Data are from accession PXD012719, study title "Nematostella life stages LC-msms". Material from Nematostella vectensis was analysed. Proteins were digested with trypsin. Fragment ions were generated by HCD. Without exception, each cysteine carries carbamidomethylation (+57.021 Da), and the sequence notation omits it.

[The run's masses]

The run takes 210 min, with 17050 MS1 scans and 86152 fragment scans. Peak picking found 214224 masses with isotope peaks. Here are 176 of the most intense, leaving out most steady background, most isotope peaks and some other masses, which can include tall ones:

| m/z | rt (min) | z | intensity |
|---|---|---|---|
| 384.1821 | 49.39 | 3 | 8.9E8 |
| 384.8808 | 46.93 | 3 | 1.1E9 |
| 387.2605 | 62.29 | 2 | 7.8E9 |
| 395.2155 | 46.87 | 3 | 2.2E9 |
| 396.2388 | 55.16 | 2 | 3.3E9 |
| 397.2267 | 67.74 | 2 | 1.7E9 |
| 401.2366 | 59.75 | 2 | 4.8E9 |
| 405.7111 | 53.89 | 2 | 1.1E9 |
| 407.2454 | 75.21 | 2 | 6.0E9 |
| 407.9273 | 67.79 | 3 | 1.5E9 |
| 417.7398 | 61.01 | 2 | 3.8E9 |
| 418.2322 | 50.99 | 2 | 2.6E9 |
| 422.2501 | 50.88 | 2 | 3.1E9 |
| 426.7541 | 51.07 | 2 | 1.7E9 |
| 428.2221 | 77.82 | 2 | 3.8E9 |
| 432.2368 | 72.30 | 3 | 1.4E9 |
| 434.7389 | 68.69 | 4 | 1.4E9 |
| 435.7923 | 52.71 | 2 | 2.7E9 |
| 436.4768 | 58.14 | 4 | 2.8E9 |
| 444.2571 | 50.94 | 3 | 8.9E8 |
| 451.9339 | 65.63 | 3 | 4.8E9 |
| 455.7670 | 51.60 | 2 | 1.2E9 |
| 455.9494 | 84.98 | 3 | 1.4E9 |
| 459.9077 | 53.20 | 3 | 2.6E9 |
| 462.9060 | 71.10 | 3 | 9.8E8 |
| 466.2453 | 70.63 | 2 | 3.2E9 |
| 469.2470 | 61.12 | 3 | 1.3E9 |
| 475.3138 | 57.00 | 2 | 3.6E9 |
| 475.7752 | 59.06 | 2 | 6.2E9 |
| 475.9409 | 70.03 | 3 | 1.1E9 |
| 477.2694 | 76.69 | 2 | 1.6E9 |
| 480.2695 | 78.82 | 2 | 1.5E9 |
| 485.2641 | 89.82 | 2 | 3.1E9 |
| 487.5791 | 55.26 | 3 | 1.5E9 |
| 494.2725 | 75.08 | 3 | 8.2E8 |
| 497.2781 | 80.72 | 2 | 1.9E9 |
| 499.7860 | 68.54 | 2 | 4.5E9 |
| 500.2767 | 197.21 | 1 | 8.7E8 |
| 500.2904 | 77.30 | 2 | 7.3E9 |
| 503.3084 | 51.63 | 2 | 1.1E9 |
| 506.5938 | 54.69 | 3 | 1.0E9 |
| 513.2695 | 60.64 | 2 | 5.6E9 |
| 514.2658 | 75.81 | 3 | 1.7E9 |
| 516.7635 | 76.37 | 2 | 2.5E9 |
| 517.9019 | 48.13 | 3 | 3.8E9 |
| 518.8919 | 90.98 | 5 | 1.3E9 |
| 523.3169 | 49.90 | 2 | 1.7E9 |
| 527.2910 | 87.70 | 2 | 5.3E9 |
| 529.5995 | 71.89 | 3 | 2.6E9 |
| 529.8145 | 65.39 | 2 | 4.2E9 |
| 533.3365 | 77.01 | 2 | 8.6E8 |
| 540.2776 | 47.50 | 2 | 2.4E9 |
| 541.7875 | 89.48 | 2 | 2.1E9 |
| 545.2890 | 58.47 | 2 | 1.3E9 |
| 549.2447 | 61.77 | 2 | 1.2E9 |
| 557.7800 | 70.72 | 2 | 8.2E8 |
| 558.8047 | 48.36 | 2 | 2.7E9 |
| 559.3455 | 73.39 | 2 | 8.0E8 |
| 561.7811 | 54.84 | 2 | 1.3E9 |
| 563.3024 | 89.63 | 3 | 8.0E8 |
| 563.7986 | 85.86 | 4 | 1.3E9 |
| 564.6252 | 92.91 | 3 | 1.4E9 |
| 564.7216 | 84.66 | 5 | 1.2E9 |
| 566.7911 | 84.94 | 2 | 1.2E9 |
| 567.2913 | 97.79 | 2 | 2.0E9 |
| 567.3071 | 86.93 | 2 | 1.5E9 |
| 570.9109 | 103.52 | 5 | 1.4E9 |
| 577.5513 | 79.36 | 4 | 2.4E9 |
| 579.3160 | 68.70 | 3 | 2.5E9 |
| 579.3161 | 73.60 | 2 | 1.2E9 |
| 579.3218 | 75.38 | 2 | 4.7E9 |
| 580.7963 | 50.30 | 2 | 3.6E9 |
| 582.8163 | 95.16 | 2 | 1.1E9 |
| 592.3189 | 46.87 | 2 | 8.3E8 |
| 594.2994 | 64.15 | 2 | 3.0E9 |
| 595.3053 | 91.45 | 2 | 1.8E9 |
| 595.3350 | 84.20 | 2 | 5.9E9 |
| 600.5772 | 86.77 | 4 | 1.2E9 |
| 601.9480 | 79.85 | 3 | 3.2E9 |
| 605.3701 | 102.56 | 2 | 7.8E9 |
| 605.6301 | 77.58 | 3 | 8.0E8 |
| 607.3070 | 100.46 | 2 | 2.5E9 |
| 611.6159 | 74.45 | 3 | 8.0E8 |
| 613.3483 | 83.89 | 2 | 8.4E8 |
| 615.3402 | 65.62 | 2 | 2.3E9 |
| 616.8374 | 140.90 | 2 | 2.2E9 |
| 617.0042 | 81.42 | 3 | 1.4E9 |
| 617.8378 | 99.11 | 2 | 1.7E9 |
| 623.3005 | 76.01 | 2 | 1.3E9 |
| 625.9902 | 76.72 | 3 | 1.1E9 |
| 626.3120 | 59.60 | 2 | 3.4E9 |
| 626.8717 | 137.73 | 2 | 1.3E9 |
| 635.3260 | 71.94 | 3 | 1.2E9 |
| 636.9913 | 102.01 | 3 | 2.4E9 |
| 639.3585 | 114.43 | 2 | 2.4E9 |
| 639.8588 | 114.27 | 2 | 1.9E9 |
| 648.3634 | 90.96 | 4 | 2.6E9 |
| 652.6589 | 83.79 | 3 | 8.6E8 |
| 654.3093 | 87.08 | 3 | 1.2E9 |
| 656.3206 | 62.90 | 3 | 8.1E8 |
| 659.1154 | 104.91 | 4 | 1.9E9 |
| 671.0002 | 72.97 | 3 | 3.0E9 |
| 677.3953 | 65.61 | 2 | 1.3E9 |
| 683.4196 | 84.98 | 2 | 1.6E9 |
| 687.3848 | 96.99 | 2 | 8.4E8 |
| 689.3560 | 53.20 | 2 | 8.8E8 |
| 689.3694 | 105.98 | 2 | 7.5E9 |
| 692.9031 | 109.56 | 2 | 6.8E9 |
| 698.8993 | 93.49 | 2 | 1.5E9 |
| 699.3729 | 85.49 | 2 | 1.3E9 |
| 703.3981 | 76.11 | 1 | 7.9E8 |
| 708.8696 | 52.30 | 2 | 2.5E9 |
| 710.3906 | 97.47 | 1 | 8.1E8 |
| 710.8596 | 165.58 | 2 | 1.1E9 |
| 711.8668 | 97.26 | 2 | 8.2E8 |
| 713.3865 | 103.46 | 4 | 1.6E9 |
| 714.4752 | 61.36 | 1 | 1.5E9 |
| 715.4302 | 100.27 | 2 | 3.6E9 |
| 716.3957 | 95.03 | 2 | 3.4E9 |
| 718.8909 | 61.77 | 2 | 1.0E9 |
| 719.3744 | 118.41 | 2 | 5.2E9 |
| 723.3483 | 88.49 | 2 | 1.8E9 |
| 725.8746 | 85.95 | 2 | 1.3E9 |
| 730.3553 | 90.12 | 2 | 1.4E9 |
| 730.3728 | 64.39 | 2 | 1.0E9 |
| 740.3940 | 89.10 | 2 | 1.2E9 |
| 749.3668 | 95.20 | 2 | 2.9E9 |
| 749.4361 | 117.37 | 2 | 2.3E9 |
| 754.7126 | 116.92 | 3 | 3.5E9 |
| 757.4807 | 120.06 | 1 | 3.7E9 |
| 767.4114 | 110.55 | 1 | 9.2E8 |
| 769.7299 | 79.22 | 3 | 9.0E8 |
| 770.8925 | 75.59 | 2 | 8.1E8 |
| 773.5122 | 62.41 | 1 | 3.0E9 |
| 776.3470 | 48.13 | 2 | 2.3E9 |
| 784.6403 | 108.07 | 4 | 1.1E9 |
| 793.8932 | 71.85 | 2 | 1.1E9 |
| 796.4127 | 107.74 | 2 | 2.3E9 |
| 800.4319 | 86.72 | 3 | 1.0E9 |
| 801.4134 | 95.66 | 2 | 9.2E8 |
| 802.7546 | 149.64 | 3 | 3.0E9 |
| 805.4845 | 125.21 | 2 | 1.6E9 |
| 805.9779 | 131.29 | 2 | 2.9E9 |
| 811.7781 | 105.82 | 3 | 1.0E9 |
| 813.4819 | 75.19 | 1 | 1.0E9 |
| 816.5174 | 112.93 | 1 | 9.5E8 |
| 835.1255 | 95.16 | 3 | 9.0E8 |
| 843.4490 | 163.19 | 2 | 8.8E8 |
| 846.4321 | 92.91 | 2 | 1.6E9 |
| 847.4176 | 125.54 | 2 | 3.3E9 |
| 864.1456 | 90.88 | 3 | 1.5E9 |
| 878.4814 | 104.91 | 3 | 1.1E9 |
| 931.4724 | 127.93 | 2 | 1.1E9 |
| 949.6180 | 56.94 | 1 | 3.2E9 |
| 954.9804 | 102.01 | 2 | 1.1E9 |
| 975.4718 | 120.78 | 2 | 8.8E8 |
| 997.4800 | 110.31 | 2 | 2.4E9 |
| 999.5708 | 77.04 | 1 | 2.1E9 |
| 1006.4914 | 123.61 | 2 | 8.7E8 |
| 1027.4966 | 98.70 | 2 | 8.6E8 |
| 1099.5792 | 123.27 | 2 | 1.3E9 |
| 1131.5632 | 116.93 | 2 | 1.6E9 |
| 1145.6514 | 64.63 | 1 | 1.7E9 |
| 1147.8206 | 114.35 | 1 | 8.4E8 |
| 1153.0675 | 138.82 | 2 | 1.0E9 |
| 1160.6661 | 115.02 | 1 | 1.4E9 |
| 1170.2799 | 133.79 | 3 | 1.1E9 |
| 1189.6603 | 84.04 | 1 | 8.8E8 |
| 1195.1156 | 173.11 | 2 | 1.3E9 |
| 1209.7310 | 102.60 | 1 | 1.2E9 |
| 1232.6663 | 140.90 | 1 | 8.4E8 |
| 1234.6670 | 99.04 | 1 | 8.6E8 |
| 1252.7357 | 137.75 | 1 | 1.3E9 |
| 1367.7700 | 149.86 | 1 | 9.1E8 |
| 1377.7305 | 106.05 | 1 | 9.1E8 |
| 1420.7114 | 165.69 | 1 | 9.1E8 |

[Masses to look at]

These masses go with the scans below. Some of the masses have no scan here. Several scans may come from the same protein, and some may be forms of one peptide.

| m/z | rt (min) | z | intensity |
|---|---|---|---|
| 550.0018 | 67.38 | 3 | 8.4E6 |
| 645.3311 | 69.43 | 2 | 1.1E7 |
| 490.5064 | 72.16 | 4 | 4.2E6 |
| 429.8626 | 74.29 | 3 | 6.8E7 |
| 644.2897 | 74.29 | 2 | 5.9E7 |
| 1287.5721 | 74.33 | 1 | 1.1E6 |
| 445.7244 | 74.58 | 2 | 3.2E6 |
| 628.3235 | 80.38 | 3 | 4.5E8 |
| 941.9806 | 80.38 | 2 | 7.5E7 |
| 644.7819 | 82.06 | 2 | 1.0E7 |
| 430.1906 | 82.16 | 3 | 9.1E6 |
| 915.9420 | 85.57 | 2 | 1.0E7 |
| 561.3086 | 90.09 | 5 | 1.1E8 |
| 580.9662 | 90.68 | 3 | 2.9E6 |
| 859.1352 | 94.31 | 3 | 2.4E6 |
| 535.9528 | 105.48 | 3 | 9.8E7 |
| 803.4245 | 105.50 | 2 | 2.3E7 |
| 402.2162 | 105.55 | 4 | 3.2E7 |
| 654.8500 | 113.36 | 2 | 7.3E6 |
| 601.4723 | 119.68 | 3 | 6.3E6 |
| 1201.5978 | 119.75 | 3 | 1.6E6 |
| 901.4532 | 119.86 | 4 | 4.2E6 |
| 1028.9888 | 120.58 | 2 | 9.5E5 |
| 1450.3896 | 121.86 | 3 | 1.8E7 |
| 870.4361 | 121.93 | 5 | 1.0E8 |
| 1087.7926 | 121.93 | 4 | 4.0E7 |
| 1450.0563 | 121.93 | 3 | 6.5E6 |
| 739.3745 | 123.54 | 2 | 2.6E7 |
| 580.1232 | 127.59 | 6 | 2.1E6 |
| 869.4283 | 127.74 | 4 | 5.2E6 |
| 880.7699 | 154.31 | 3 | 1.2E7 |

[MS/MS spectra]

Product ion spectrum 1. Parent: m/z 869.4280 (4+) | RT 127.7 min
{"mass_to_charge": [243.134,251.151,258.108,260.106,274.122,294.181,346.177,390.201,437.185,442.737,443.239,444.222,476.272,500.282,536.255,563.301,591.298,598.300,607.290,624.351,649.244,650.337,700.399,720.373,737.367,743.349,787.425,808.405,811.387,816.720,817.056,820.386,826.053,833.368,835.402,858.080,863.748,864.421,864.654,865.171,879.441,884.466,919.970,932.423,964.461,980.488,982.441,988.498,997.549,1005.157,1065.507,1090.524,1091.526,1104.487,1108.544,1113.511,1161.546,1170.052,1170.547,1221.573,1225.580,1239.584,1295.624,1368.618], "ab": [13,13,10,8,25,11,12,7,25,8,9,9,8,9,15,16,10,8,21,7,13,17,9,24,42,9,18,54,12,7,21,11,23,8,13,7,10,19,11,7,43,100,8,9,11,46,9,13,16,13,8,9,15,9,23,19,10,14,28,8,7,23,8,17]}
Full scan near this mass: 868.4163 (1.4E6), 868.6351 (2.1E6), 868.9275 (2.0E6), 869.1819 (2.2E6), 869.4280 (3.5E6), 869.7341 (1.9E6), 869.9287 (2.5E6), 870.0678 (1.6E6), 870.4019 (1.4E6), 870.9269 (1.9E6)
Fragment ions:
- y2+, 294.181
- y8+, 884.466
- y8++, 442.737
- y9+, 997.549
- y11++, 624.351
- b2+, 243.134
- b3+, 390.201
- b5+, 598.300
- b10+, 1225.580
- b19++, 1113.511
- b20++, 1170.052
- b21+++, 826.053
- b22+++, 863.748
- b6-H2O+, 743.349
- b20-NH3++, 1161.546
- p-H2O++++, 864.421
- MAA internal, 274.122
- PGFAA internal, 444.222
- y8++ iso1, 443.239
- b20++ iso1, 1170.547
Top hit: ELFAHYTYLSMAAHFGRDDIHLPGFAAFFK via the M+2 peak
Posterior probability: 0.90
Competing matches: none found
Source protein: Ferritin (NEMVEDRAFT_v1g208427, A7S8I5)

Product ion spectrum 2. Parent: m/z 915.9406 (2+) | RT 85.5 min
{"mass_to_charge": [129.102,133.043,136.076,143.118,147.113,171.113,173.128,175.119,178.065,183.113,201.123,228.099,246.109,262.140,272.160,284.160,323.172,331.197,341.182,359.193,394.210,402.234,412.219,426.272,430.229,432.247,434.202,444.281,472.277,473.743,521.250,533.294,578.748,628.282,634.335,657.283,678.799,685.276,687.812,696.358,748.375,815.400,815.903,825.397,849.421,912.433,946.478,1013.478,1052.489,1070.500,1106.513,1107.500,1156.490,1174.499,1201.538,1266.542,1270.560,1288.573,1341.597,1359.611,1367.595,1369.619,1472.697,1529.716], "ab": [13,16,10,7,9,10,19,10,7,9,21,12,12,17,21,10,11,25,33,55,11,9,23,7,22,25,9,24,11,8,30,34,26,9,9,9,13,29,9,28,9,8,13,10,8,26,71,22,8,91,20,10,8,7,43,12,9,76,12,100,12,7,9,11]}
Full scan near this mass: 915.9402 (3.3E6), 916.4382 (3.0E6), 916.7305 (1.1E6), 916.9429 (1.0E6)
Fragment ions:
- y1+, 147.113
- y2+, 262.140
- y4+, 432.247
- y5+, 533.294
- y6+, 696.358
- y7+, 825.397
- y8+, 912.433
- y9+, 1013.478
- y10+, 1070.500
- y11+, 1201.538
- y12+, 1288.573
- y13+, 1359.611
- y14+, 1472.697
- y15+, 1529.716
- b2+, 201.123
- b4+, 359.193
- b5+, 472.277
- y1-H2O+, 129.102
- y10-H2O+, 1052.489
- y12-H2O+, 1270.560
- y13-H2O+, 1341.597
- b2-H2O+, 183.113
- b3-H2O+, 284.160
- b4-H2O+, 341.182
- a2+, 173.128
- a4+, 331.197
- a5+, 444.281
- GI-CO internal, 143.118
- GI internal, 171.113
- STG-H2O internal, 228.099
- STG internal, 246.109
- TGI internal, 272.160
- imm(Y), 136.076
Top hit: ISTGIASMGTSEYTGLDK
Posterior probability: 0.99
Competing matches: none found
Source protein: Sorting nexin (NEMVEDRAFT_v1g161158, A7RP73)

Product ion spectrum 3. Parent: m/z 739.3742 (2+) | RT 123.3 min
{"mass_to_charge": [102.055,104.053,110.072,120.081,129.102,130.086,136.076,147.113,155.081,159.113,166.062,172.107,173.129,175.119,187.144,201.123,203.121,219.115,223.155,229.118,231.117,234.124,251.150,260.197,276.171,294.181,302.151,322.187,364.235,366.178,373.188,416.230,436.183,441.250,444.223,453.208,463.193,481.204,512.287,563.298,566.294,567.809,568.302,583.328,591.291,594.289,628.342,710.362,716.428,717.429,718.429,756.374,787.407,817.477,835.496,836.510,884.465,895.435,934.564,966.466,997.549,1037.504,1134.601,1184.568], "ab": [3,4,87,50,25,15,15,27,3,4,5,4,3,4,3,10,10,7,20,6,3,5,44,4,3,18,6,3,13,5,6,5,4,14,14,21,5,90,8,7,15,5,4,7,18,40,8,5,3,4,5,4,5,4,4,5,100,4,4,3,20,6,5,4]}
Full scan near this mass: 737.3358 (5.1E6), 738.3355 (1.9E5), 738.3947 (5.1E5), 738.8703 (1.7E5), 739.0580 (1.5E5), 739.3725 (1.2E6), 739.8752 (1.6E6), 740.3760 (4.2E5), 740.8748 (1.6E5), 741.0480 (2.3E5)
Fragment ions:
- y1+, 147.113
- y2+, 294.181
- y3+, 441.250
- y4+, 512.287
- y5+, 583.328
- y7+, 787.407
- y8+, 884.465
- y9+, 997.549
- y10+, 1134.601
- y10++, 567.809
- b4+, 481.204
- b5+, 594.289
- b8+, 895.435
- b9+, 966.466
- b10+, 1037.504
- b11+, 1184.568
- y1-H2O+, 129.102
- y1-NH3+, 130.086
- y2-H2O+, 276.171
- y5-NH3+, 566.294
- b4-H2O+, 463.193
- a4+, 453.208
- PG internal, 155.081
- DI-CO internal, 201.123
- FA internal, 219.115
- IH-CO internal, 223.155
- DI internal, 229.118
- IH internal, 251.150
- PGF internal, 302.151
- IHL internal, 364.235
- DIH internal, 366.178
- PGFA internal, 373.188
- PGFAA internal, 444.223
- PGFAAF internal, 591.291
- imm(H), 110.072
- imm(F), 120.081
Top hit: DDIHLPGFAAFFK
Posterior probability: 0.98
Competing matches: none found
Source protein: Ferritin (NEMVEDRAFT_v1g208427, A7S8I5)

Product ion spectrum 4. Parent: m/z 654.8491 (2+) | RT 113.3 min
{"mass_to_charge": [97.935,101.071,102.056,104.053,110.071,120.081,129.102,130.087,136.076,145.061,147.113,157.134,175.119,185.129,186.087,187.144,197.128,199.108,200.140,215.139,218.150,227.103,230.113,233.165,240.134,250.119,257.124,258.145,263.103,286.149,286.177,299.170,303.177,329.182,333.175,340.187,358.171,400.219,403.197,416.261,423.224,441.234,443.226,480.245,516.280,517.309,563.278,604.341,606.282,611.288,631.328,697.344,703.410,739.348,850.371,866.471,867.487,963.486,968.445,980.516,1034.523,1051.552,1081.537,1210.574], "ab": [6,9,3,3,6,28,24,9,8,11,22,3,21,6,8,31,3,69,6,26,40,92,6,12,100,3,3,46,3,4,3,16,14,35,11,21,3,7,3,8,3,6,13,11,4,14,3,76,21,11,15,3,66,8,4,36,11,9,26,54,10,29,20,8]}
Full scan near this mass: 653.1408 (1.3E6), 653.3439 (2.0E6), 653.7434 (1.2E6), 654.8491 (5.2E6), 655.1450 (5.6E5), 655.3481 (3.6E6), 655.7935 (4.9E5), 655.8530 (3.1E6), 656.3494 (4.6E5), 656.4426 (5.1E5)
Fragment ions:
- y1+, 175.119
- y2+, 303.177
- y3+, 416.261
- y4+, 517.309
- y5+, 604.341
- y6+, 703.410
- y7+, 866.471
- y8+, 980.516
- y9+, 1051.552
- b1+, 145.061
- b2+, 258.145
- b3+, 329.182
- b4+, 443.226
- b5+, 606.282
- y2-NH3+, 286.149
- y8-NH3+, 963.486
- y9-NH3+, 1034.523
- b2-H2O+, 240.134
- LA-CO internal, 157.134
- LA internal, 185.129
- AN internal, 186.087
- TL-CO internal, 187.144
- TL-H2O internal, 197.128
- TL internal, 215.139
- LAN internal, 299.170
- imm(Q), 101.071
- imm(Y), 136.076
Top hit: [Carbamyl]-TLANYVSTLQR
Posterior probability: 0.90
Competing matches: none found
Source protein: Ferritin (NEMVEDRAFT_v1g208427, A7S8I5)

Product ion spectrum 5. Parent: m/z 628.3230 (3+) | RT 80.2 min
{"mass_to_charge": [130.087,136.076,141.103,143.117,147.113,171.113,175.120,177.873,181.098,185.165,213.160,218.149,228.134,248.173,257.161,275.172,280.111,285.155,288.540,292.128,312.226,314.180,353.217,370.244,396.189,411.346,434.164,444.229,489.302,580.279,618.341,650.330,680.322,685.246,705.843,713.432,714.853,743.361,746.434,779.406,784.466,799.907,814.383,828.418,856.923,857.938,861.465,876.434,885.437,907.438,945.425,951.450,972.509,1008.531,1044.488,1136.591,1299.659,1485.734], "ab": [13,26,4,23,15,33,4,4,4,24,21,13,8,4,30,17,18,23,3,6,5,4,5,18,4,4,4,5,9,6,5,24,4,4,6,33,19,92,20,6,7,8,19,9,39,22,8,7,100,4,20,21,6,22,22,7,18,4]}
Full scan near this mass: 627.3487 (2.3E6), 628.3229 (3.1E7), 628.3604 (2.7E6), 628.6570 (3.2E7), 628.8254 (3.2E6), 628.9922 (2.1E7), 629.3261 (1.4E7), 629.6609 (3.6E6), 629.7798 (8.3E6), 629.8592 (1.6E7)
Fragment ions:
- y1+, 147.113
- y2+, 218.149
- y3+, 275.172
- y5+, 489.302
- y6+, 618.341
- y7+, 746.434
- y8+, 861.465
- y9+, 1008.531
- y10+, 1136.591
- y11+, 1299.659
- y11++, 650.330
- y12++, 714.853
- y13+, 1485.734
- y13++, 743.361
- y14++, 799.907
- y15++, 828.418
- y16++, 856.923
- y17++, 885.437
- b2+, 171.113
- b3+, 228.134
- b4+, 285.155
- y1-NH3+, 130.087
- y3-H2O+, 257.161
- y4-H2O+, 370.244
- y12-H2O++, 705.843
- y17-H2O++, 876.434
- a2+, 143.117
- YQ internal, 292.128
- imm(Y), 136.076
Top hit: LGGGLGEYQFDKETLGAK
Posterior probability: 0.99
Competing matches: none found
Source protein: Ferritin (NEMVEDRAFT_v1g208427, A7S8I5)

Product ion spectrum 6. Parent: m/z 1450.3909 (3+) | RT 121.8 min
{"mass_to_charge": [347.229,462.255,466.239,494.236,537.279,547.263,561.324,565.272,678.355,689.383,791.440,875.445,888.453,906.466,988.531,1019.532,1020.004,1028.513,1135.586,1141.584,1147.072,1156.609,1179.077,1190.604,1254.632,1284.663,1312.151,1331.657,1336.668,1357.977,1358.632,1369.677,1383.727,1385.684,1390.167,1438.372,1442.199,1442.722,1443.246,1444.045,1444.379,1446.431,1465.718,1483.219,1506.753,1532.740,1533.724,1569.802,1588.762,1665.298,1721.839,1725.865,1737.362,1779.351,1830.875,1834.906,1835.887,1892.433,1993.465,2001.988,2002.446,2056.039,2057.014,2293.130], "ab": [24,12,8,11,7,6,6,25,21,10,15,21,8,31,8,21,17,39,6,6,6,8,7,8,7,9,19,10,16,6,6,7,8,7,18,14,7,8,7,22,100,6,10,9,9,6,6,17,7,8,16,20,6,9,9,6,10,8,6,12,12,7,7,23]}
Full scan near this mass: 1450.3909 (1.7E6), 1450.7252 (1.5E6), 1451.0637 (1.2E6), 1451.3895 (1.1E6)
Fragment ions:
- y3+, 347.229
- y4+, 462.255
- y5+, 561.324
- y6+, 689.383
- y8+, 875.445
- y9+, 988.531
- y10+, 1135.586
- y12+, 1336.668
- y13+, 1465.718
- y15+, 1725.865
- y20+, 2293.130
- y20++, 1147.072
- y24++, 1390.167
- y26++, 1483.219
- y27++, 1532.740
- y29++, 1665.298
- y30++, 1721.839
- y31++, 1779.351
- y32++, 1835.887
- y33++, 1892.433
- b4+, 494.236
- b5+, 565.272
- b6+, 678.355
- b7+, 791.440
- b8+, 906.466
- b10+, 1156.609
- b11+, 1284.663
- b12+, 1383.727
- b14+, 1569.802
- b18+, 2056.039
- b18++, 1028.513
- b21++, 1190.604
- b22++, 1254.632
- b23++, 1312.151
- b24++, 1385.684
- b26++, 1506.753
- b30++, 1737.362
- b5-H2O+, 547.263
- b8-H2O+, 888.453
- b18-NH3++, 1020.004
- a4+, 466.239
- a5+, 537.279
- p-H2O+++, 1444.045
- p-NH3+++, 1444.379
Top hit: EINHALLDLHQVADTNRDPQVQDFLESNFLGEQVDSIK via the M+1 peak
Posterior probability: 0.99
Competing matches: none found
Source protein: Ferritin (NEMVEDRAFT_v1g208427, A7S8I5)

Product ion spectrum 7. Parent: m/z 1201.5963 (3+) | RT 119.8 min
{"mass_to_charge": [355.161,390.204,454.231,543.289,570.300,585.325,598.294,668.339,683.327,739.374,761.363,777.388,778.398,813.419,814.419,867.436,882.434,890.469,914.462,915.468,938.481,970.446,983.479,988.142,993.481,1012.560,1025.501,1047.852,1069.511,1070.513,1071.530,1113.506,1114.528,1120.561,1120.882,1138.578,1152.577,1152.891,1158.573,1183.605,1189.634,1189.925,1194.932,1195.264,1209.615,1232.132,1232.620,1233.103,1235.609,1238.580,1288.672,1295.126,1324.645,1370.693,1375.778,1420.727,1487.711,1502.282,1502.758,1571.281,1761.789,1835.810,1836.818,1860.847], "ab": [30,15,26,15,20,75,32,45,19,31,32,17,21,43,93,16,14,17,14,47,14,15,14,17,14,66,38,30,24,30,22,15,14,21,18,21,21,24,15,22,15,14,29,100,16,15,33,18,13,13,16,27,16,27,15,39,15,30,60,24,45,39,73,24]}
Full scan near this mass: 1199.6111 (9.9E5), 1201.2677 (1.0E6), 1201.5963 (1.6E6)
Fragment ions:
- y9+, 1012.560
- y12+, 1375.778
- y22++, 1232.132
- y23++, 1288.672
- y25++, 1420.727
- y26++, 1502.282
- b3+, 390.204
- b5+, 598.294
- b6+, 761.363
- b9+, 1138.578
- b19++, 1113.506
- b21++, 1238.580
- b22++, 1295.126
- b9-H2O+, 1120.561
- p-H2O+++, 1194.932
- p-NH3+++, 1195.264
Top hit: ELFAHYTYLSMAAHFGRDDIHLPGFAAFFKK via the M+2 peak
Posterior probability: 0.90
Competing matches: none found
Source protein: Ferritin (NEMVEDRAFT_v1g208427, A7S8I5)

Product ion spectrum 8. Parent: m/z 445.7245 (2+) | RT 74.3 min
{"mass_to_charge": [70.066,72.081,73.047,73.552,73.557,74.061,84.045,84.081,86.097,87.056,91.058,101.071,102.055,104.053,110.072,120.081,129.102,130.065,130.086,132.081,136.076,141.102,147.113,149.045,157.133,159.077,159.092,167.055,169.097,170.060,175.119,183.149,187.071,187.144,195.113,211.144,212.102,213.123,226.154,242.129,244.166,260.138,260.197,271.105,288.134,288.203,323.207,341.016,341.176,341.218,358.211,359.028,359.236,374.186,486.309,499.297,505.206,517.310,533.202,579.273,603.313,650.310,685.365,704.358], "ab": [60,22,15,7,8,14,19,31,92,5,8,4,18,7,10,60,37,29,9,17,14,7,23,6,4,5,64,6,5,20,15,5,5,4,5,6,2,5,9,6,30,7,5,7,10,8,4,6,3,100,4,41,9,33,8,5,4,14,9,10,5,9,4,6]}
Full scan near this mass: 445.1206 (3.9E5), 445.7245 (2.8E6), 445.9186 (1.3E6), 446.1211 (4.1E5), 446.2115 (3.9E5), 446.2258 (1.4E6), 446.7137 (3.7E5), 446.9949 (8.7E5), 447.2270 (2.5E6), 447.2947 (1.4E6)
Fragment ions:
- y1+, 147.113
- y2+, 244.166
- y3+, 341.218
- y5+, 603.313
- y6+, 704.358
- b2+, 288.134
- y1-H2O+, 129.102
- y1-NH3+, 130.086
- y2-H2O+, 226.154
- y3-H2O+, 323.207
- a2+, 260.138
- imm(P), 70.066
- imm(T), 74.061
- imm(K-NH3), 84.081
- imm(F), 120.081
- imm(W), 159.092
Top hit: WTFDPPK
Posterior probability: 0.99
Competing matches: none found
Source protein: Ferritin (NEMVEDRAFT_v1g208427, A7S8I5)

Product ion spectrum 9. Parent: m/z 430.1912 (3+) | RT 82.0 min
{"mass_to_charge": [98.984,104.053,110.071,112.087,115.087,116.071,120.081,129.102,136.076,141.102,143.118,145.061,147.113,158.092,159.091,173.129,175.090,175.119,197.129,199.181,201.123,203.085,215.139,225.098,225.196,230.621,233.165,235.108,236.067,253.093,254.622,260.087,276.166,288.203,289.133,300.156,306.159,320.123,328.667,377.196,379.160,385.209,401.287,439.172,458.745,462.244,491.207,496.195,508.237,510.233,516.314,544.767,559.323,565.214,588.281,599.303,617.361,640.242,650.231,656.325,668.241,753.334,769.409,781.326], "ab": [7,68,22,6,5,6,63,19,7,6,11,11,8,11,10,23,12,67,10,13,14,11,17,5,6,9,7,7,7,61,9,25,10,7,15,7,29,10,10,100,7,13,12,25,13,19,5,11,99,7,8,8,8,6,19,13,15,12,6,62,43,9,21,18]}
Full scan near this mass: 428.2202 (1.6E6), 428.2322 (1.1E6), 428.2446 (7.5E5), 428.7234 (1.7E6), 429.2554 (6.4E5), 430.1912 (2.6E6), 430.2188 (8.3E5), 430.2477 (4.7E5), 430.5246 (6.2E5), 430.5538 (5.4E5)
Fragment ions:
- y1+, 175.119
- y2+, 306.159
- y3+, 377.196
- y4+, 508.237
- y4++, 254.622
- b2+, 253.093
- b3+, 439.172
- b4+, 496.195
- b6+, 668.241
- b7+, 781.326
- y1-NH3+, 158.092
- y2-NH3+, 289.133
- y4-NH3+, 491.207
- b6-H2O+, 650.231
- a2+, 225.098
- a7+, 753.334
- MA-CO internal, 175.090
- MA internal, 203.085
- imm(M), 104.053
- imm(H), 110.071
- imm(R-NH3), 112.087
- imm(W), 159.091
Top hit: DHWGN[Deamidated]GLMAMR
Posterior probability: 0.98
Competing matches: none found
Source protein: Ferritin (NEMVEDRAFT_v1g208427, A7S8I5)

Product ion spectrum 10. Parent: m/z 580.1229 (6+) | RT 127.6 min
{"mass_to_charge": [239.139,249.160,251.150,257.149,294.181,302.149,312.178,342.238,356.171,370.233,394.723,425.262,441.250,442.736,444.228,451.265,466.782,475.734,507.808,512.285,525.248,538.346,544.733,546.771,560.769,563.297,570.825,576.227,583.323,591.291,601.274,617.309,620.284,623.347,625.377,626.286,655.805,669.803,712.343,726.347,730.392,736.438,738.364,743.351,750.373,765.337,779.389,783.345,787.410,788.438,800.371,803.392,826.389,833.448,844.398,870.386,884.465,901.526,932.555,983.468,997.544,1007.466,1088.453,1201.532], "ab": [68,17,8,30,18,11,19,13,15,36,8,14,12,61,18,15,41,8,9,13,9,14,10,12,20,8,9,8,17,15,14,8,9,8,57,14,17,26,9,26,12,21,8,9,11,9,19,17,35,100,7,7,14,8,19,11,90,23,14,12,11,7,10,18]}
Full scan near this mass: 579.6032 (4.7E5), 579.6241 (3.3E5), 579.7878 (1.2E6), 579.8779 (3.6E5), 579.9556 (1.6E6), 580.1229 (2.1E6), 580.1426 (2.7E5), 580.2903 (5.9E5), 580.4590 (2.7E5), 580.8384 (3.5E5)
Fragment ions:
- y2+, 294.181
- y3+, 441.250
- y4+, 512.285
- y5+, 583.323
- y6+, 730.392
- y7+, 787.410
- y8+, 884.465
- y8++, 442.736
- y9+, 997.544
- b6-H2O+, 743.351
- b7-H2O+, 844.398
- b8-H2O+, 1007.466
- PGF internal, 302.149
- FAH internal, 356.171
- PGFAAF internal, 591.291
Top hit: ELFAHYTYLSMAAHFGRDDIHLPGFAAFFK via the M+3 peak
Posterior probability: 0.90
Competing matches: none found
Source protein: Ferritin (NEMVEDRAFT_v1g208427, A7S8I5)

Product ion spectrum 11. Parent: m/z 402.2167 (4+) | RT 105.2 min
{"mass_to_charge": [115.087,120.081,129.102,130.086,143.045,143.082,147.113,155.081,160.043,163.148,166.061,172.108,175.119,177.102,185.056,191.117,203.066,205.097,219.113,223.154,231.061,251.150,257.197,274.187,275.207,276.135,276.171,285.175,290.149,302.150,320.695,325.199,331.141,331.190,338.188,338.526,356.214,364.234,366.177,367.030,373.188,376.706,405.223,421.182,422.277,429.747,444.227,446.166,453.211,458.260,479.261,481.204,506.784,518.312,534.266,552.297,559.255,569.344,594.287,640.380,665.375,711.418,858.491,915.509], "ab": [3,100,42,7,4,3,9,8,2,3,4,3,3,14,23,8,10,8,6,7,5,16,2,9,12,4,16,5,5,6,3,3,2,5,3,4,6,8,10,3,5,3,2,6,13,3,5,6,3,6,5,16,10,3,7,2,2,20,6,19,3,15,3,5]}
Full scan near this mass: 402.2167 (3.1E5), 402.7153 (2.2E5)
Against scan 3, this peptide measures about 128.10 Da heavier. The peaks in common include scan 3's b4+, b5+ and y1+. Shifted by that mass: that scan's y2+ to 422.277 (y3+ here), y3+ to 569.344 (y4+ here), y4+ to 640.380 (y5+ here), y5+ to 711.418 (y6+ here), y7+ to 915.509 (y8+ here).
Fragment ions:
- y1+, 147.113
- y2+, 275.207
- y3+, 422.277
- y4+, 569.344
- y4++, 285.175
- y5+, 640.380
- y5++, 320.695
- y6+, 711.418
- y6++, 356.214
- y7+, 858.491
- y7++, 429.747
- y8+, 915.509
- y8++, 458.260
- y9++, 506.784
- y9+++, 338.188
- b2+, 231.061
- b4+, 481.204
- b5+, 594.287
- y1-H2O+, 129.102
- y1-NH3+, 130.086
- y2-H2O+, 257.197
- a2+, 203.066
- a4+, 453.211
- AA-CO internal, 115.087
- AA internal, 143.082
- PG internal, 155.081
- GF-CO internal, 177.102
- FA-CO internal, 191.117
- GF internal, 205.097
- FA internal, 219.113
- IH-CO internal, 223.154
- IH internal, 251.150
- GFA internal, 276.135
- FK internal, 276.171
- FAA internal, 290.149
- PGF internal, 302.150
- IHL internal, 364.234
- DIH internal, 366.177
- PGFA internal, 373.188
- HLPG internal, 405.223
- PGFAA internal, 444.227
- DIHL internal, 479.261
- imm(F), 120.081
Top hit: DDIHLPGFAAFFKK
Posterior probability: 0.99
Competing matches: none found
Source protein: Ferritin (NEMVEDRAFT_v1g208427, A7S8I5)

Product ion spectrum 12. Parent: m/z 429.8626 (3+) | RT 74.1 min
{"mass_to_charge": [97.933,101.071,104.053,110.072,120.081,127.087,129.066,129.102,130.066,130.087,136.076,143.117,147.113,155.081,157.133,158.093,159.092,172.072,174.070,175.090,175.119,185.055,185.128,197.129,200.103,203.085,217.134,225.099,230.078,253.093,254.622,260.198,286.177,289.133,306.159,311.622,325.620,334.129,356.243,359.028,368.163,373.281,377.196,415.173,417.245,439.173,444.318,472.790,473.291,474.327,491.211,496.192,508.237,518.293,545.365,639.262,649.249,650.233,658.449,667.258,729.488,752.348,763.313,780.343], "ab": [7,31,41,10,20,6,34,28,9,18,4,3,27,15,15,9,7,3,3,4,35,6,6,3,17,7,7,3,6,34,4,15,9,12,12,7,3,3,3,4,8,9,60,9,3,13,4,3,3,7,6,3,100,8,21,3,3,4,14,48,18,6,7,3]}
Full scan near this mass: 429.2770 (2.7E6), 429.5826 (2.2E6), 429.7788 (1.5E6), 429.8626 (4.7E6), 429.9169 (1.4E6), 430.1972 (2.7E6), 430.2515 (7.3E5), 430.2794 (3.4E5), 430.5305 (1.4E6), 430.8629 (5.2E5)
Compared with scan 9, this peptide measures about 0.99 Da lighter. Recurring here: scan 9's b2+, b3+, b4+, y1+, y2+, y3+, y4+ and y4++. Shifted by that mass: that scan's b6+ to 667.258, b7+ to 780.343.
Fragment ions:
- y1+, 175.119
- y2+, 306.159
- y3+, 377.196
- y4+, 508.237
- y4++, 254.622
- b2+, 253.093
- b3+, 439.173
- b4+, 496.192
- b6+, 667.258
- b6++, 334.129
- b7+, 780.343
- y1-NH3+, 158.093
- y2-NH3+, 289.133
- y4-NH3+, 491.211
- b6-H2O+, 649.249
- b6-NH3+, 650.233
- b6-NH3++, 325.620
- b7-NH3+, 763.313
- a2+, 225.099
- a6+, 639.262
- a7+, 752.348
- GN internal, 172.072
- MA-CO internal, 175.090
- MA internal, 203.085
- WGNG internal, 415.173
- imm(M), 104.053
- imm(H), 110.072
- imm(W), 159.092
Top hit: DHWGNGLMAMR
Posterior probability: 0.99
Competing matches: none found
Source protein: Ferritin (NEMVEDRAFT_v1g208427, A7S8I5)

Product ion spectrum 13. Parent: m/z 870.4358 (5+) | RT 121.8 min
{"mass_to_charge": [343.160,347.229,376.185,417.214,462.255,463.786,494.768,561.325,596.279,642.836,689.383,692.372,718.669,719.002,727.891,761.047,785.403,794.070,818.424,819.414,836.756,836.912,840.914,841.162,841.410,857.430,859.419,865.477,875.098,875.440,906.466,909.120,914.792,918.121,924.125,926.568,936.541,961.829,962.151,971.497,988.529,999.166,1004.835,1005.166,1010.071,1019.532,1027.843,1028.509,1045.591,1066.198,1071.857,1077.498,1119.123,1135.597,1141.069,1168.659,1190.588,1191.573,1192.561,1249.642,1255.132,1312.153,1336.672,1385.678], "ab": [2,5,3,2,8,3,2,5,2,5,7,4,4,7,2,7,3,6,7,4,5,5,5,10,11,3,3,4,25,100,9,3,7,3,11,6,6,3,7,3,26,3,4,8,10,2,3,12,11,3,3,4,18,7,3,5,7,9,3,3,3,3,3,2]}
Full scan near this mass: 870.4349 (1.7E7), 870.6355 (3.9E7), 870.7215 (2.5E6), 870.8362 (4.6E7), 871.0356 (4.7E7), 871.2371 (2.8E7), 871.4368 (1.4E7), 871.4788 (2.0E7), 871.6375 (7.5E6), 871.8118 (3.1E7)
Fragment ions:
- y3+, 347.229
- y4+, 462.255
- y5+, 561.325
- y6+, 689.383
- y7+, 818.424
- y8+, 875.440
- y9+, 988.529
- y9++, 494.768
- y10+, 1135.597
- y11+, 1249.642
- y12+, 1336.672
- b8+, 906.466
- b11++, 642.836
- b12++, 692.372
- b13++, 727.891
- b14++, 785.403
- b18++, 1028.509
- b20++, 1141.069
- b20+++, 761.047
- b21+++, 794.070
- b22+++, 836.756
- b23++, 1312.153
- b23+++, 875.098
- b24++, 1385.678
- b24+++, 924.125
- b26+++, 1004.835
- b28+++, 1071.857
- y8-H2O+, 857.430
- y9-NH3+, 971.497
- VQD internal, 343.160
- DFL internal, 376.185
- b26+++ iso1, 1005.166
Top hit: EINHALLDLHQVADTNRDPQVQDFLESNFLGEQVDSIK
Posterior probability: 0.99
Competing matches: none found
Source protein: Ferritin (NEMVEDRAFT_v1g208427, A7S8I5)

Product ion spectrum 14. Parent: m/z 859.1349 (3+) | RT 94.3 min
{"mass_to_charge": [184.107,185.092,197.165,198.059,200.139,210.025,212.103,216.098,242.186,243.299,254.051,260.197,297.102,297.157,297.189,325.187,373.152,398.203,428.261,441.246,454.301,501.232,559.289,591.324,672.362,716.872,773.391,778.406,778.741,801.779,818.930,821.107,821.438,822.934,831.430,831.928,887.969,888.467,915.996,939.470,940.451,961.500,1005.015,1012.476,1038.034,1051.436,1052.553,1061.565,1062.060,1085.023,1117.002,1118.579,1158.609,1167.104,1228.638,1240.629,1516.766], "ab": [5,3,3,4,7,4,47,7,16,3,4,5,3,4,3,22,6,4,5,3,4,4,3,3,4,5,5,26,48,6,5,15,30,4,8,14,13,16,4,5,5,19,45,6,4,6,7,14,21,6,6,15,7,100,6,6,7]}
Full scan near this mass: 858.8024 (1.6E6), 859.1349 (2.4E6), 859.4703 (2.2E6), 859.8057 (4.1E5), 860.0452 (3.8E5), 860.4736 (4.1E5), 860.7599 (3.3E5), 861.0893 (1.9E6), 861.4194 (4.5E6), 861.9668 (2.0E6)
Fragment ions:
- y2+, 260.197
- y13++, 716.872
- y15++, 831.430
- y16++, 887.969
- y17++, 961.500
- y18++, 1005.015
- y19++, 1061.565
- y20++, 1118.579
- y21++, 1167.104
- y21+++, 778.406
- y22+++, 821.107
- b2+, 242.186
- y9-H2O+, 888.467
- y19-H2O++, 1052.553
- PN-CO internal, 184.107
- PN internal, 212.103
- PNI internal, 325.187
- PNISF internal, 559.289
- y21+++ iso1, 778.741
- y22+++ iso1, 821.438
- y15++ iso1, 831.928
- y19++ iso1, 1062.060
Top hit: IKPNISFLTQCRPLSVSMGNAIK via the M+1 peak
Posterior probability: 0.90
Competing matches: none found
Source protein: Translation initiation factor eIF2B subunit delta (NEMVEDRAFT_v1g174250, A7STS2)

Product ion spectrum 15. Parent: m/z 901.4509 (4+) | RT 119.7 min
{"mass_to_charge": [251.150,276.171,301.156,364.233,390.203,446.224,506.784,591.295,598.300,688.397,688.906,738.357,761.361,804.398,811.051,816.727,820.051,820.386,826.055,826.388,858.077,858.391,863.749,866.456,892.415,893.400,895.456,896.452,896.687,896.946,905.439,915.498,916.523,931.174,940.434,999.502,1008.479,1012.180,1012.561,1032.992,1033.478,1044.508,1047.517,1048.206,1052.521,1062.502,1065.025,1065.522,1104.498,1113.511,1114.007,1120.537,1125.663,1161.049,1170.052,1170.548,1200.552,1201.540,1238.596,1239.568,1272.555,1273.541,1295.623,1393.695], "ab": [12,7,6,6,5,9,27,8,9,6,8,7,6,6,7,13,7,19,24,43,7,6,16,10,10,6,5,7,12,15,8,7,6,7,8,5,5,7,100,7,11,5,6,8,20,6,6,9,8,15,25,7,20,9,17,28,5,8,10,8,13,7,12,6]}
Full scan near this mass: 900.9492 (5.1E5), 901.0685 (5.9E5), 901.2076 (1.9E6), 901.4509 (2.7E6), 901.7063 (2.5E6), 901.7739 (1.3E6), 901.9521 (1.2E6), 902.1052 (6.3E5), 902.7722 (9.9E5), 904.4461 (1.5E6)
Fragment ions:
- y8+, 915.498
- y9+, 1012.561
- y9++, 506.784
- y12++, 688.397
- y27+++, 1047.517
- b3+, 390.203
- b5+, 598.300
- b6+, 761.361
- b19++, 1113.511
- b20++, 1170.052
- b21++, 1238.596
- b21+++, 826.055
- b22+++, 863.749
- b9-H2O+, 1120.537
- b19-H2O++, 1104.498
- b20-H2O++, 1161.049
- p-H2O++++, 896.452
- p-NH3++++, 896.687
- IH internal, 251.150
- FK internal, 276.171
- IHL internal, 364.233
- PGFAAF internal, 591.295
- b21+++ iso1, 826.388
- b19++ iso1, 1114.007
- b20++ iso1, 1170.548
Top hit: ELFAHYTYLSMAAHFGRDDIHLPGFAAFFKK via the M+2 peak
Posterior probability: 0.90
Competing matches: none found
Source protein: Ferritin (NEMVEDRAFT_v1g208427, A7S8I5)

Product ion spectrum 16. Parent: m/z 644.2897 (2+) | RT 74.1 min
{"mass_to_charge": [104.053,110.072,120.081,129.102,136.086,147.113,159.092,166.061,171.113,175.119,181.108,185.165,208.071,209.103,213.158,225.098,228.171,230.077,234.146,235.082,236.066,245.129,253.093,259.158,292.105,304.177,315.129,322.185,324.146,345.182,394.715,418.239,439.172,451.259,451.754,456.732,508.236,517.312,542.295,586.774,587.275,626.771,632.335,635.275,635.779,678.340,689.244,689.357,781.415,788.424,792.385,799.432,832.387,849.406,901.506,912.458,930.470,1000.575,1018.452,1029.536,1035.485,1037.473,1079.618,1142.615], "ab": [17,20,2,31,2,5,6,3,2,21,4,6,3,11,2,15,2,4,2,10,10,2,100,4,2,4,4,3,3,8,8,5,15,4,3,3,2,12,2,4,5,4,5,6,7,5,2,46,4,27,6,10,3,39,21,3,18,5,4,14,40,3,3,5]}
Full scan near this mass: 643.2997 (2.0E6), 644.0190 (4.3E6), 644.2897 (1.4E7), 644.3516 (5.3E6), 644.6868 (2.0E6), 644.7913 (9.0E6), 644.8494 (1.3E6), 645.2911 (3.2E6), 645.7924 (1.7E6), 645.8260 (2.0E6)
Same neutral mass as scan 12, in a different charge state and at about the same time. The peaks in common include that scan's b2+, b3+, y1+ and y4+.
Fragment ions:
- y1+, 175.119
- y4+, 508.236
- y6+, 678.340
- y7+, 792.385
- y8+, 849.406
- y9+, 1035.485
- y10++, 586.774
- b2+, 253.093
- b3+, 439.172
- y8-NH3+, 832.387
- y9-NH3+, 1018.452
- b2-H2O+, 235.082
- a2+, 225.098
- p-NH3++, 635.779
- GL internal, 171.113
- HW internal, 324.146
- imm(M), 104.053
- imm(H), 110.072
- imm(W), 159.092
- y10++ iso1, 587.275
Top hit: DHWGNGLMAMR
Posterior probability: 0.99
Competing matches: none found
Source protein: Ferritin (NEMVEDRAFT_v1g208427, A7S8I5)

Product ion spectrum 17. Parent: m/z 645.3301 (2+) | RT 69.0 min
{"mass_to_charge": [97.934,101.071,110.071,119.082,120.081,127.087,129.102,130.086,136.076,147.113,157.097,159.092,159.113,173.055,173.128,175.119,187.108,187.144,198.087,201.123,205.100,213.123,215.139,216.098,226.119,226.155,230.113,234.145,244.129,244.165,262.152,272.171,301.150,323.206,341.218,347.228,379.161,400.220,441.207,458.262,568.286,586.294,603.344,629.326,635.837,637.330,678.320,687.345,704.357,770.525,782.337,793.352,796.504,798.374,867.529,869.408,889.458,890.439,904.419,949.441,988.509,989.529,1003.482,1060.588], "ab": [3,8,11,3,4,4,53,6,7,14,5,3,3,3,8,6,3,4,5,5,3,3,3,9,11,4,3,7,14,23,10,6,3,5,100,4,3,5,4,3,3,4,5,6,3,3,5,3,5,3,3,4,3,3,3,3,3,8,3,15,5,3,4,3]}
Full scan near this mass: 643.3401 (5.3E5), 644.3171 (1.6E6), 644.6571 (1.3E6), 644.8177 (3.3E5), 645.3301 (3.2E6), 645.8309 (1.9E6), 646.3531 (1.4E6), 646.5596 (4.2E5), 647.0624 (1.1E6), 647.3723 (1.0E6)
Relative to scan 8, this peptide measures about 399.21 Da heavier. The peaks in common include scan 8's y1+, y2+, y3+ and y6+. Shifted by that mass: scan 8's b2+ to 687.345 (b6+ here).
Fragment ions:
- y1+, 147.113
- y2+, 244.165
- y3+, 341.218
- y6+, 704.357
- y7+, 890.439
- b2+, 157.097
- b4+, 400.220
- b5+, 586.294
- b6+, 687.345
- b8+, 949.441
- y1-NH3+, 130.086
- y2-H2O+, 226.155
- y3-H2O+, 323.206
- b5-H2O+, 568.286
- a2+, 129.102
- a3+, 244.129
- imm(F), 120.081
- imm(W), 159.092
Top hit: GVDKWTFDPPK
Posterior probability: 0.99
Competing matches: none found
Source protein: Ferritin (NEMVEDRAFT_v1g208427, A7S8I5)

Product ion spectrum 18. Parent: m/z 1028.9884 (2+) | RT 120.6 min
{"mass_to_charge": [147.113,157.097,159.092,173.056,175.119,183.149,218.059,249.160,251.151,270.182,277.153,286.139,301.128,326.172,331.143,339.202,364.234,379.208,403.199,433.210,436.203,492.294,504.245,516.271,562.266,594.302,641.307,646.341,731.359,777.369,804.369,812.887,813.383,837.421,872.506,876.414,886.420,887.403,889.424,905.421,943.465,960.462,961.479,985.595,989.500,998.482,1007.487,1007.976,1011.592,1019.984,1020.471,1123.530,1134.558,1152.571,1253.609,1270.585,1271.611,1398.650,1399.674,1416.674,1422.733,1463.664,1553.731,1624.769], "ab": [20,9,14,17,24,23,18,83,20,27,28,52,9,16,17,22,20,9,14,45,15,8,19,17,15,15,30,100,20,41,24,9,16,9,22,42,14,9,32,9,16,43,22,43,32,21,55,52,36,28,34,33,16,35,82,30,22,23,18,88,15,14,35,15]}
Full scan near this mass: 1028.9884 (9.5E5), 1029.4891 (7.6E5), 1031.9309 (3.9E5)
Fragment ions:
- y1+, 175.119
- y3+, 379.208
- y4+, 516.271
- y8+, 876.414
- y9+, 989.500
- y10+, 1152.571
- y11+, 1253.609
- y12+, 1416.674
- y13+, 1553.731
- y13++, 777.369
- y14+, 1624.769
- y14++, 812.887
- y15++, 886.420
- b1+, 173.056
- b2+, 286.139
- b3+, 433.210
- b4+, 504.245
- b5+, 641.307
- b6+, 804.369
- b7+, 905.421
- y10-H2O+, 1134.558
- y12-H2O+, 1398.650
- b7-H2O+, 887.403
- p-H2O++, 1019.984
- p-NH3++, 1020.471
- YL-CO internal, 249.160
- YL internal, 277.153
- HY internal, 301.128
- LSMA internal, 403.199
- y14++ iso1, 813.383
Top hit: [Carbamyl]-ELFAHYTYLSMAAHFGR
Posterior probability: 0.90
Competing matches: none found
Source protein: Ferritin (NEMVEDRAFT_v1g208427, A7S8I5)

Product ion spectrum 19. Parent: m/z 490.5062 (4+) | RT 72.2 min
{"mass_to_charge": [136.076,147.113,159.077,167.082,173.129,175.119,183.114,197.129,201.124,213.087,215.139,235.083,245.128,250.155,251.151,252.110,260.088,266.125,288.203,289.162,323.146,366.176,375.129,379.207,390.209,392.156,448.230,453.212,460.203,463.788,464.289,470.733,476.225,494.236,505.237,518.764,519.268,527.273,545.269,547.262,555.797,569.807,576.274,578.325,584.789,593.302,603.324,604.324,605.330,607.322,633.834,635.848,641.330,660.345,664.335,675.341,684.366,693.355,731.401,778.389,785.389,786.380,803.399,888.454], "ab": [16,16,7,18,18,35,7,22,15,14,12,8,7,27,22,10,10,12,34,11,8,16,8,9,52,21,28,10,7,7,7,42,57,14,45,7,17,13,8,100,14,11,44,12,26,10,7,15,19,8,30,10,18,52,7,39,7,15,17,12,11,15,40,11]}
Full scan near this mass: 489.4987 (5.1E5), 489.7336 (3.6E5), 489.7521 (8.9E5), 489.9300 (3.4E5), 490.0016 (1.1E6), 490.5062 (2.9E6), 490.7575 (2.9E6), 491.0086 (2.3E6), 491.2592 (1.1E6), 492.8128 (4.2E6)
Fragment ions:
- y1+, 175.119
- y2+, 289.162
- y3+, 390.209
- y4+, 505.237
- y5+, 576.274
- y6+, 675.341
- y7+, 803.399
- y8++, 470.733
- y9++, 527.273
- y10++, 584.789
- y11++, 641.330
- b4+, 494.236
- y7-NH3+, 786.380
- y9-NH3++, 518.764
- b4-H2O+, 476.225
- b5-H2O+, 547.262
- b6-H2O+, 660.345
- b8-H2O+, 888.454
- b10-H2O++, 569.807
- b11-H2O++, 633.834
- a2+, 215.139
- LH internal, 251.151
- NH internal, 252.110
- HQ internal, 266.125
- NHA internal, 323.146
- DLH internal, 366.176
- LHQ internal, 379.207
Top hit: EINHALLDLHQVADTNR
Posterior probability: 0.99
Competing matches: none found
Source protein: Ferritin (NEMVEDRAFT_v1g208427, A7S8I5)

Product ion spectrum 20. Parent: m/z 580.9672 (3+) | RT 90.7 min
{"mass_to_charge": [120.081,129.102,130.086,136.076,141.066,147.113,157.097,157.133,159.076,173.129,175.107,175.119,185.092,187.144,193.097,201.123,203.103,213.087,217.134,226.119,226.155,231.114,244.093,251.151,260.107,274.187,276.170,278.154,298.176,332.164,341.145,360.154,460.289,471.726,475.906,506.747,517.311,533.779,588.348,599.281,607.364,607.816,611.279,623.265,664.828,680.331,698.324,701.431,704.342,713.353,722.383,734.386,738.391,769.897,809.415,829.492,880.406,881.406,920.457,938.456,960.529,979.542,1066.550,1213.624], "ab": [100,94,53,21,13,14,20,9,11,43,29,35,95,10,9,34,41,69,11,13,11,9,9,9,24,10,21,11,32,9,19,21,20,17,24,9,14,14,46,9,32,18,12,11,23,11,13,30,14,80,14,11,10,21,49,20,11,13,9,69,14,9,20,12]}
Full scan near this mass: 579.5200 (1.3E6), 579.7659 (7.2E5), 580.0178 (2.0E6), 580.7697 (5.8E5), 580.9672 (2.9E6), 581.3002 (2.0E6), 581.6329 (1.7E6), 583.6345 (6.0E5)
Fragment ions:
- y1+, 175.119
- y2+, 274.187
- y4+, 460.289
- y6+, 722.383
- y7+, 809.415
- y8+, 938.456
- y9+, 1066.550
- y9++, 533.779
- y10+, 1213.624
- y11++, 664.828
- y12++, 713.353
- y12+++, 475.906
- y13++, 769.897
- b2+, 203.103
- y12-H2O++, 704.342
- b2-H2O+, 185.092
- b3-H2O+, 298.176
- a2+, 175.107
- PD internal, 213.087
- FK internal, 276.170
- PDF internal, 360.154
- imm(F), 120.081
Top hit: TTLPDFKESDFSVVR
Posterior probability: 0.99
Competing matches: none found
Source protein: Sorting nexin (NEMVEDRAFT_v1g161158, A7RP73)

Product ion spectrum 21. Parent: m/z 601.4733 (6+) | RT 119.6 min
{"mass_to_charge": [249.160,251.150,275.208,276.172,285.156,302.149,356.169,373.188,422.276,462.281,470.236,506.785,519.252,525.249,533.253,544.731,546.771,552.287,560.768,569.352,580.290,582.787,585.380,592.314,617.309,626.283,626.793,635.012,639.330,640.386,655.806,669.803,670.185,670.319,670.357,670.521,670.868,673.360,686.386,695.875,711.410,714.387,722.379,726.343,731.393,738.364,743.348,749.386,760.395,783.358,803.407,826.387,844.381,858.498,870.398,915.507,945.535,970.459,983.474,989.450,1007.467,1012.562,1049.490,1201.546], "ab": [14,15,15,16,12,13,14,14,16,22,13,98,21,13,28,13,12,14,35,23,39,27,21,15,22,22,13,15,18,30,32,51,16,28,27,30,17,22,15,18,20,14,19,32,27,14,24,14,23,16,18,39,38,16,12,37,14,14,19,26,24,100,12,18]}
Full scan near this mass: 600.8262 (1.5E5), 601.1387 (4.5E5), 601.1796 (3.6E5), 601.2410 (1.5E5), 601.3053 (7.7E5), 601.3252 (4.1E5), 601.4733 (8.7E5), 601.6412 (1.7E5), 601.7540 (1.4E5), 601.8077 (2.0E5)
Fragment ions:
- y2+, 275.208
- y3+, 422.276
- y4+, 569.352
- y5+, 640.386
- y6+, 711.410
- y7+, 858.498
- y8+, 915.507
- y9+, 1012.562
- y9++, 506.785
- b5-H2O+, 580.290
- b6-H2O+, 743.348
- b8-H2O+, 1007.467
- b9-H2O++, 560.768
- PGF internal, 302.149
- PGFA internal, 373.188
Top hit: ELFAHYTYLSMAAHFGRDDIHLPGFAAFFKK via the M+3 peak
Posterior probability: 0.90
Competing matches: none found
Source protein: Ferritin (NEMVEDRAFT_v1g208427, A7S8I5)

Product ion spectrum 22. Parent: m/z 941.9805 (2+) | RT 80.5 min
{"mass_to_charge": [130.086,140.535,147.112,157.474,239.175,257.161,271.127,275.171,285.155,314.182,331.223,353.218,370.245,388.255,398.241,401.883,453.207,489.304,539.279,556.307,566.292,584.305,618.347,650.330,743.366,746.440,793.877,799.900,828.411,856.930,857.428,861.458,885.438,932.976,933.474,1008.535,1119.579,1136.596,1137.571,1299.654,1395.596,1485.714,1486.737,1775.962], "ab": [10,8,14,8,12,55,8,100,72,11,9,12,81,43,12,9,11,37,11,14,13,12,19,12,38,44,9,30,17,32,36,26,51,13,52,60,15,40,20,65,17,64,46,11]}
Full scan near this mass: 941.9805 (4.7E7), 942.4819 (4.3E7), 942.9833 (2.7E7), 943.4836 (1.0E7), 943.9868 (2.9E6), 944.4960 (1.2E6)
Same neutral mass as scan 5, in a different charge state and at about the same time. Shared peaks include scan 5's y11+, y11++, y13+, y13++, y14++, y15++, y16++ and y17++.
Fragment ions:
- y1+, 147.112
- y3+, 275.171
- y4+, 388.255
- y5+, 489.304
- y6+, 618.347
- y7+, 746.440
- y8+, 861.458
- y9+, 1008.535
- y10+, 1136.596
- y11+, 1299.654
- y11++, 650.330
- y13+, 1485.714
- y13++, 743.366
- y14++, 799.900
- y15++, 828.411
- y16++, 856.930
- y17++, 885.438
- b4+, 285.155
- b5+, 398.241
- b7+, 584.305
- y1-NH3+, 130.086
- y3-H2O+, 257.161
- y4-H2O+, 370.245
- y10-NH3+, 1119.579
- b7-H2O+, 566.292
- b9-H2O+, 857.428
- a7+, 556.307
- p-H2O++, 932.976
- p-NH3++, 933.474
Top hit: LGGGLGEYQFDKETLGAK
Posterior probability: 0.99
Competing matches: none found
Source protein: Ferritin (NEMVEDRAFT_v1g208427, A7S8I5)

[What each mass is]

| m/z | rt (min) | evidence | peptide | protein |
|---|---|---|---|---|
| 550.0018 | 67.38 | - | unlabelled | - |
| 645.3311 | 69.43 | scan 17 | GVDKWTFDPPK | Ferritin (A7S8I5) |
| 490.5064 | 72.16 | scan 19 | EINHALLDLHQVADTNR | Ferritin (A7S8I5) |
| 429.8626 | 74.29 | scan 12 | DHWGNGLMAMR | Ferritin (A7S8I5) |
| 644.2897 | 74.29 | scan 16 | DHWGNGLMAMR | Ferritin (A7S8I5) |
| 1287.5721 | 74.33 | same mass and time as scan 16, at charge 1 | DHWGNGLMAMR | Ferritin (A7S8I5) |
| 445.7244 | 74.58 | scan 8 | WTFDPPK | Ferritin (A7S8I5) |
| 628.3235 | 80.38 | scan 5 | LGGGLGEYQFDKETLGAK | Ferritin (A7S8I5) |
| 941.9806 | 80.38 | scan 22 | LGGGLGEYQFDKETLGAK | Ferritin (A7S8I5) |
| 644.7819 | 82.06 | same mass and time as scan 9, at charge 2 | DHWGN[Deamidated]GLMAMR | Ferritin (A7S8I5) |
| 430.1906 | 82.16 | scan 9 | DHWGN[Deamidated]GLMAMR | Ferritin (A7S8I5) |
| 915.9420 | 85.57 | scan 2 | ISTGIASMGTSEYTGLDK | Sorting nexin (A7RP73) |
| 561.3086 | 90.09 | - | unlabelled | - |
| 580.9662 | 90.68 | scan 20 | TTLPDFKESDFSVVR | Sorting nexin (A7RP73) |
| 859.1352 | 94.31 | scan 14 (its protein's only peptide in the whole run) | IKPNISFLTQCRPLSVSMGNAIK via the M+1 peak | Translation initiation factor eIF2B subunit delta (A7STS2) (rests on one peptide) |
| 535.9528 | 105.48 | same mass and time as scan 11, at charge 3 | DDIHLPGFAAFFKK | Ferritin (A7S8I5) |
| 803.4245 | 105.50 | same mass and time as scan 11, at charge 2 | DDIHLPGFAAFFKK | Ferritin (A7S8I5) |
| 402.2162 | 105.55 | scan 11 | DDIHLPGFAAFFKK | Ferritin (A7S8I5) |
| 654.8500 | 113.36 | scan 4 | [Carbamyl]-TLANYVSTLQR | Ferritin (A7S8I5) |
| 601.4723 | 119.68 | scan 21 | ELFAHYTYLSMAAHFGRDDIHLPGFAAFFKK via the M+3 peak | Ferritin (A7S8I5) |
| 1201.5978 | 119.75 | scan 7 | ELFAHYTYLSMAAHFGRDDIHLPGFAAFFKK via the M+2 peak | Ferritin (A7S8I5) |
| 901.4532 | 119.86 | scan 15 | ELFAHYTYLSMAAHFGRDDIHLPGFAAFFKK via the M+2 peak | Ferritin (A7S8I5) |
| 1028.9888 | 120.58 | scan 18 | [Carbamyl]-ELFAHYTYLSMAAHFGR | Ferritin (A7S8I5) |
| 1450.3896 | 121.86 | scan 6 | EINHALLDLHQVADTNRDPQVQDFLESNFLGEQVDSIK via the M+1 peak | Ferritin (A7S8I5) |
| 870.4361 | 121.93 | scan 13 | EINHALLDLHQVADTNRDPQVQDFLESNFLGEQVDSIK | Ferritin (A7S8I5) |
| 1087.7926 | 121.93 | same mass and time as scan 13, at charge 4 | EINHALLDLHQVADTNRDPQVQDFLESNFLGEQVDSIK | Ferritin (A7S8I5) |
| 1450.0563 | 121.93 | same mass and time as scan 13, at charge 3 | EINHALLDLHQVADTNRDPQVQDFLESNFLGEQVDSIK | Ferritin (A7S8I5) |
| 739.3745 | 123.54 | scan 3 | DDIHLPGFAAFFK | Ferritin (A7S8I5) |
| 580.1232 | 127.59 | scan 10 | ELFAHYTYLSMAAHFGRDDIHLPGFAAFFK via the M+3 peak | Ferritin (A7S8I5) |
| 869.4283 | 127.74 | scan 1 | ELFAHYTYLSMAAHFGRDDIHLPGFAAFFK via the M+2 peak | Ferritin (A7S8I5) |
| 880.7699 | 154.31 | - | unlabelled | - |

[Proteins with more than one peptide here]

- Scans 1, 3, 4, 5, 6, 7, 8, 9, 10, 11, 12, 13, 15, 16, 17, 18, 19, 21 and 22: 12 peptides of Ferritin (NEMVEDRAFT_v1g208427, A7S8I5). These scans cover residues 39-49, 100-130, 164-174 and 182-248 of its 248 residues.
- Scans 2 and 20: 2 peptides of Sorting nexin (NEMVEDRAFT_v1g161158, A7RP73). These scans cover residues 42-56 and 236-253 of its 391 residues.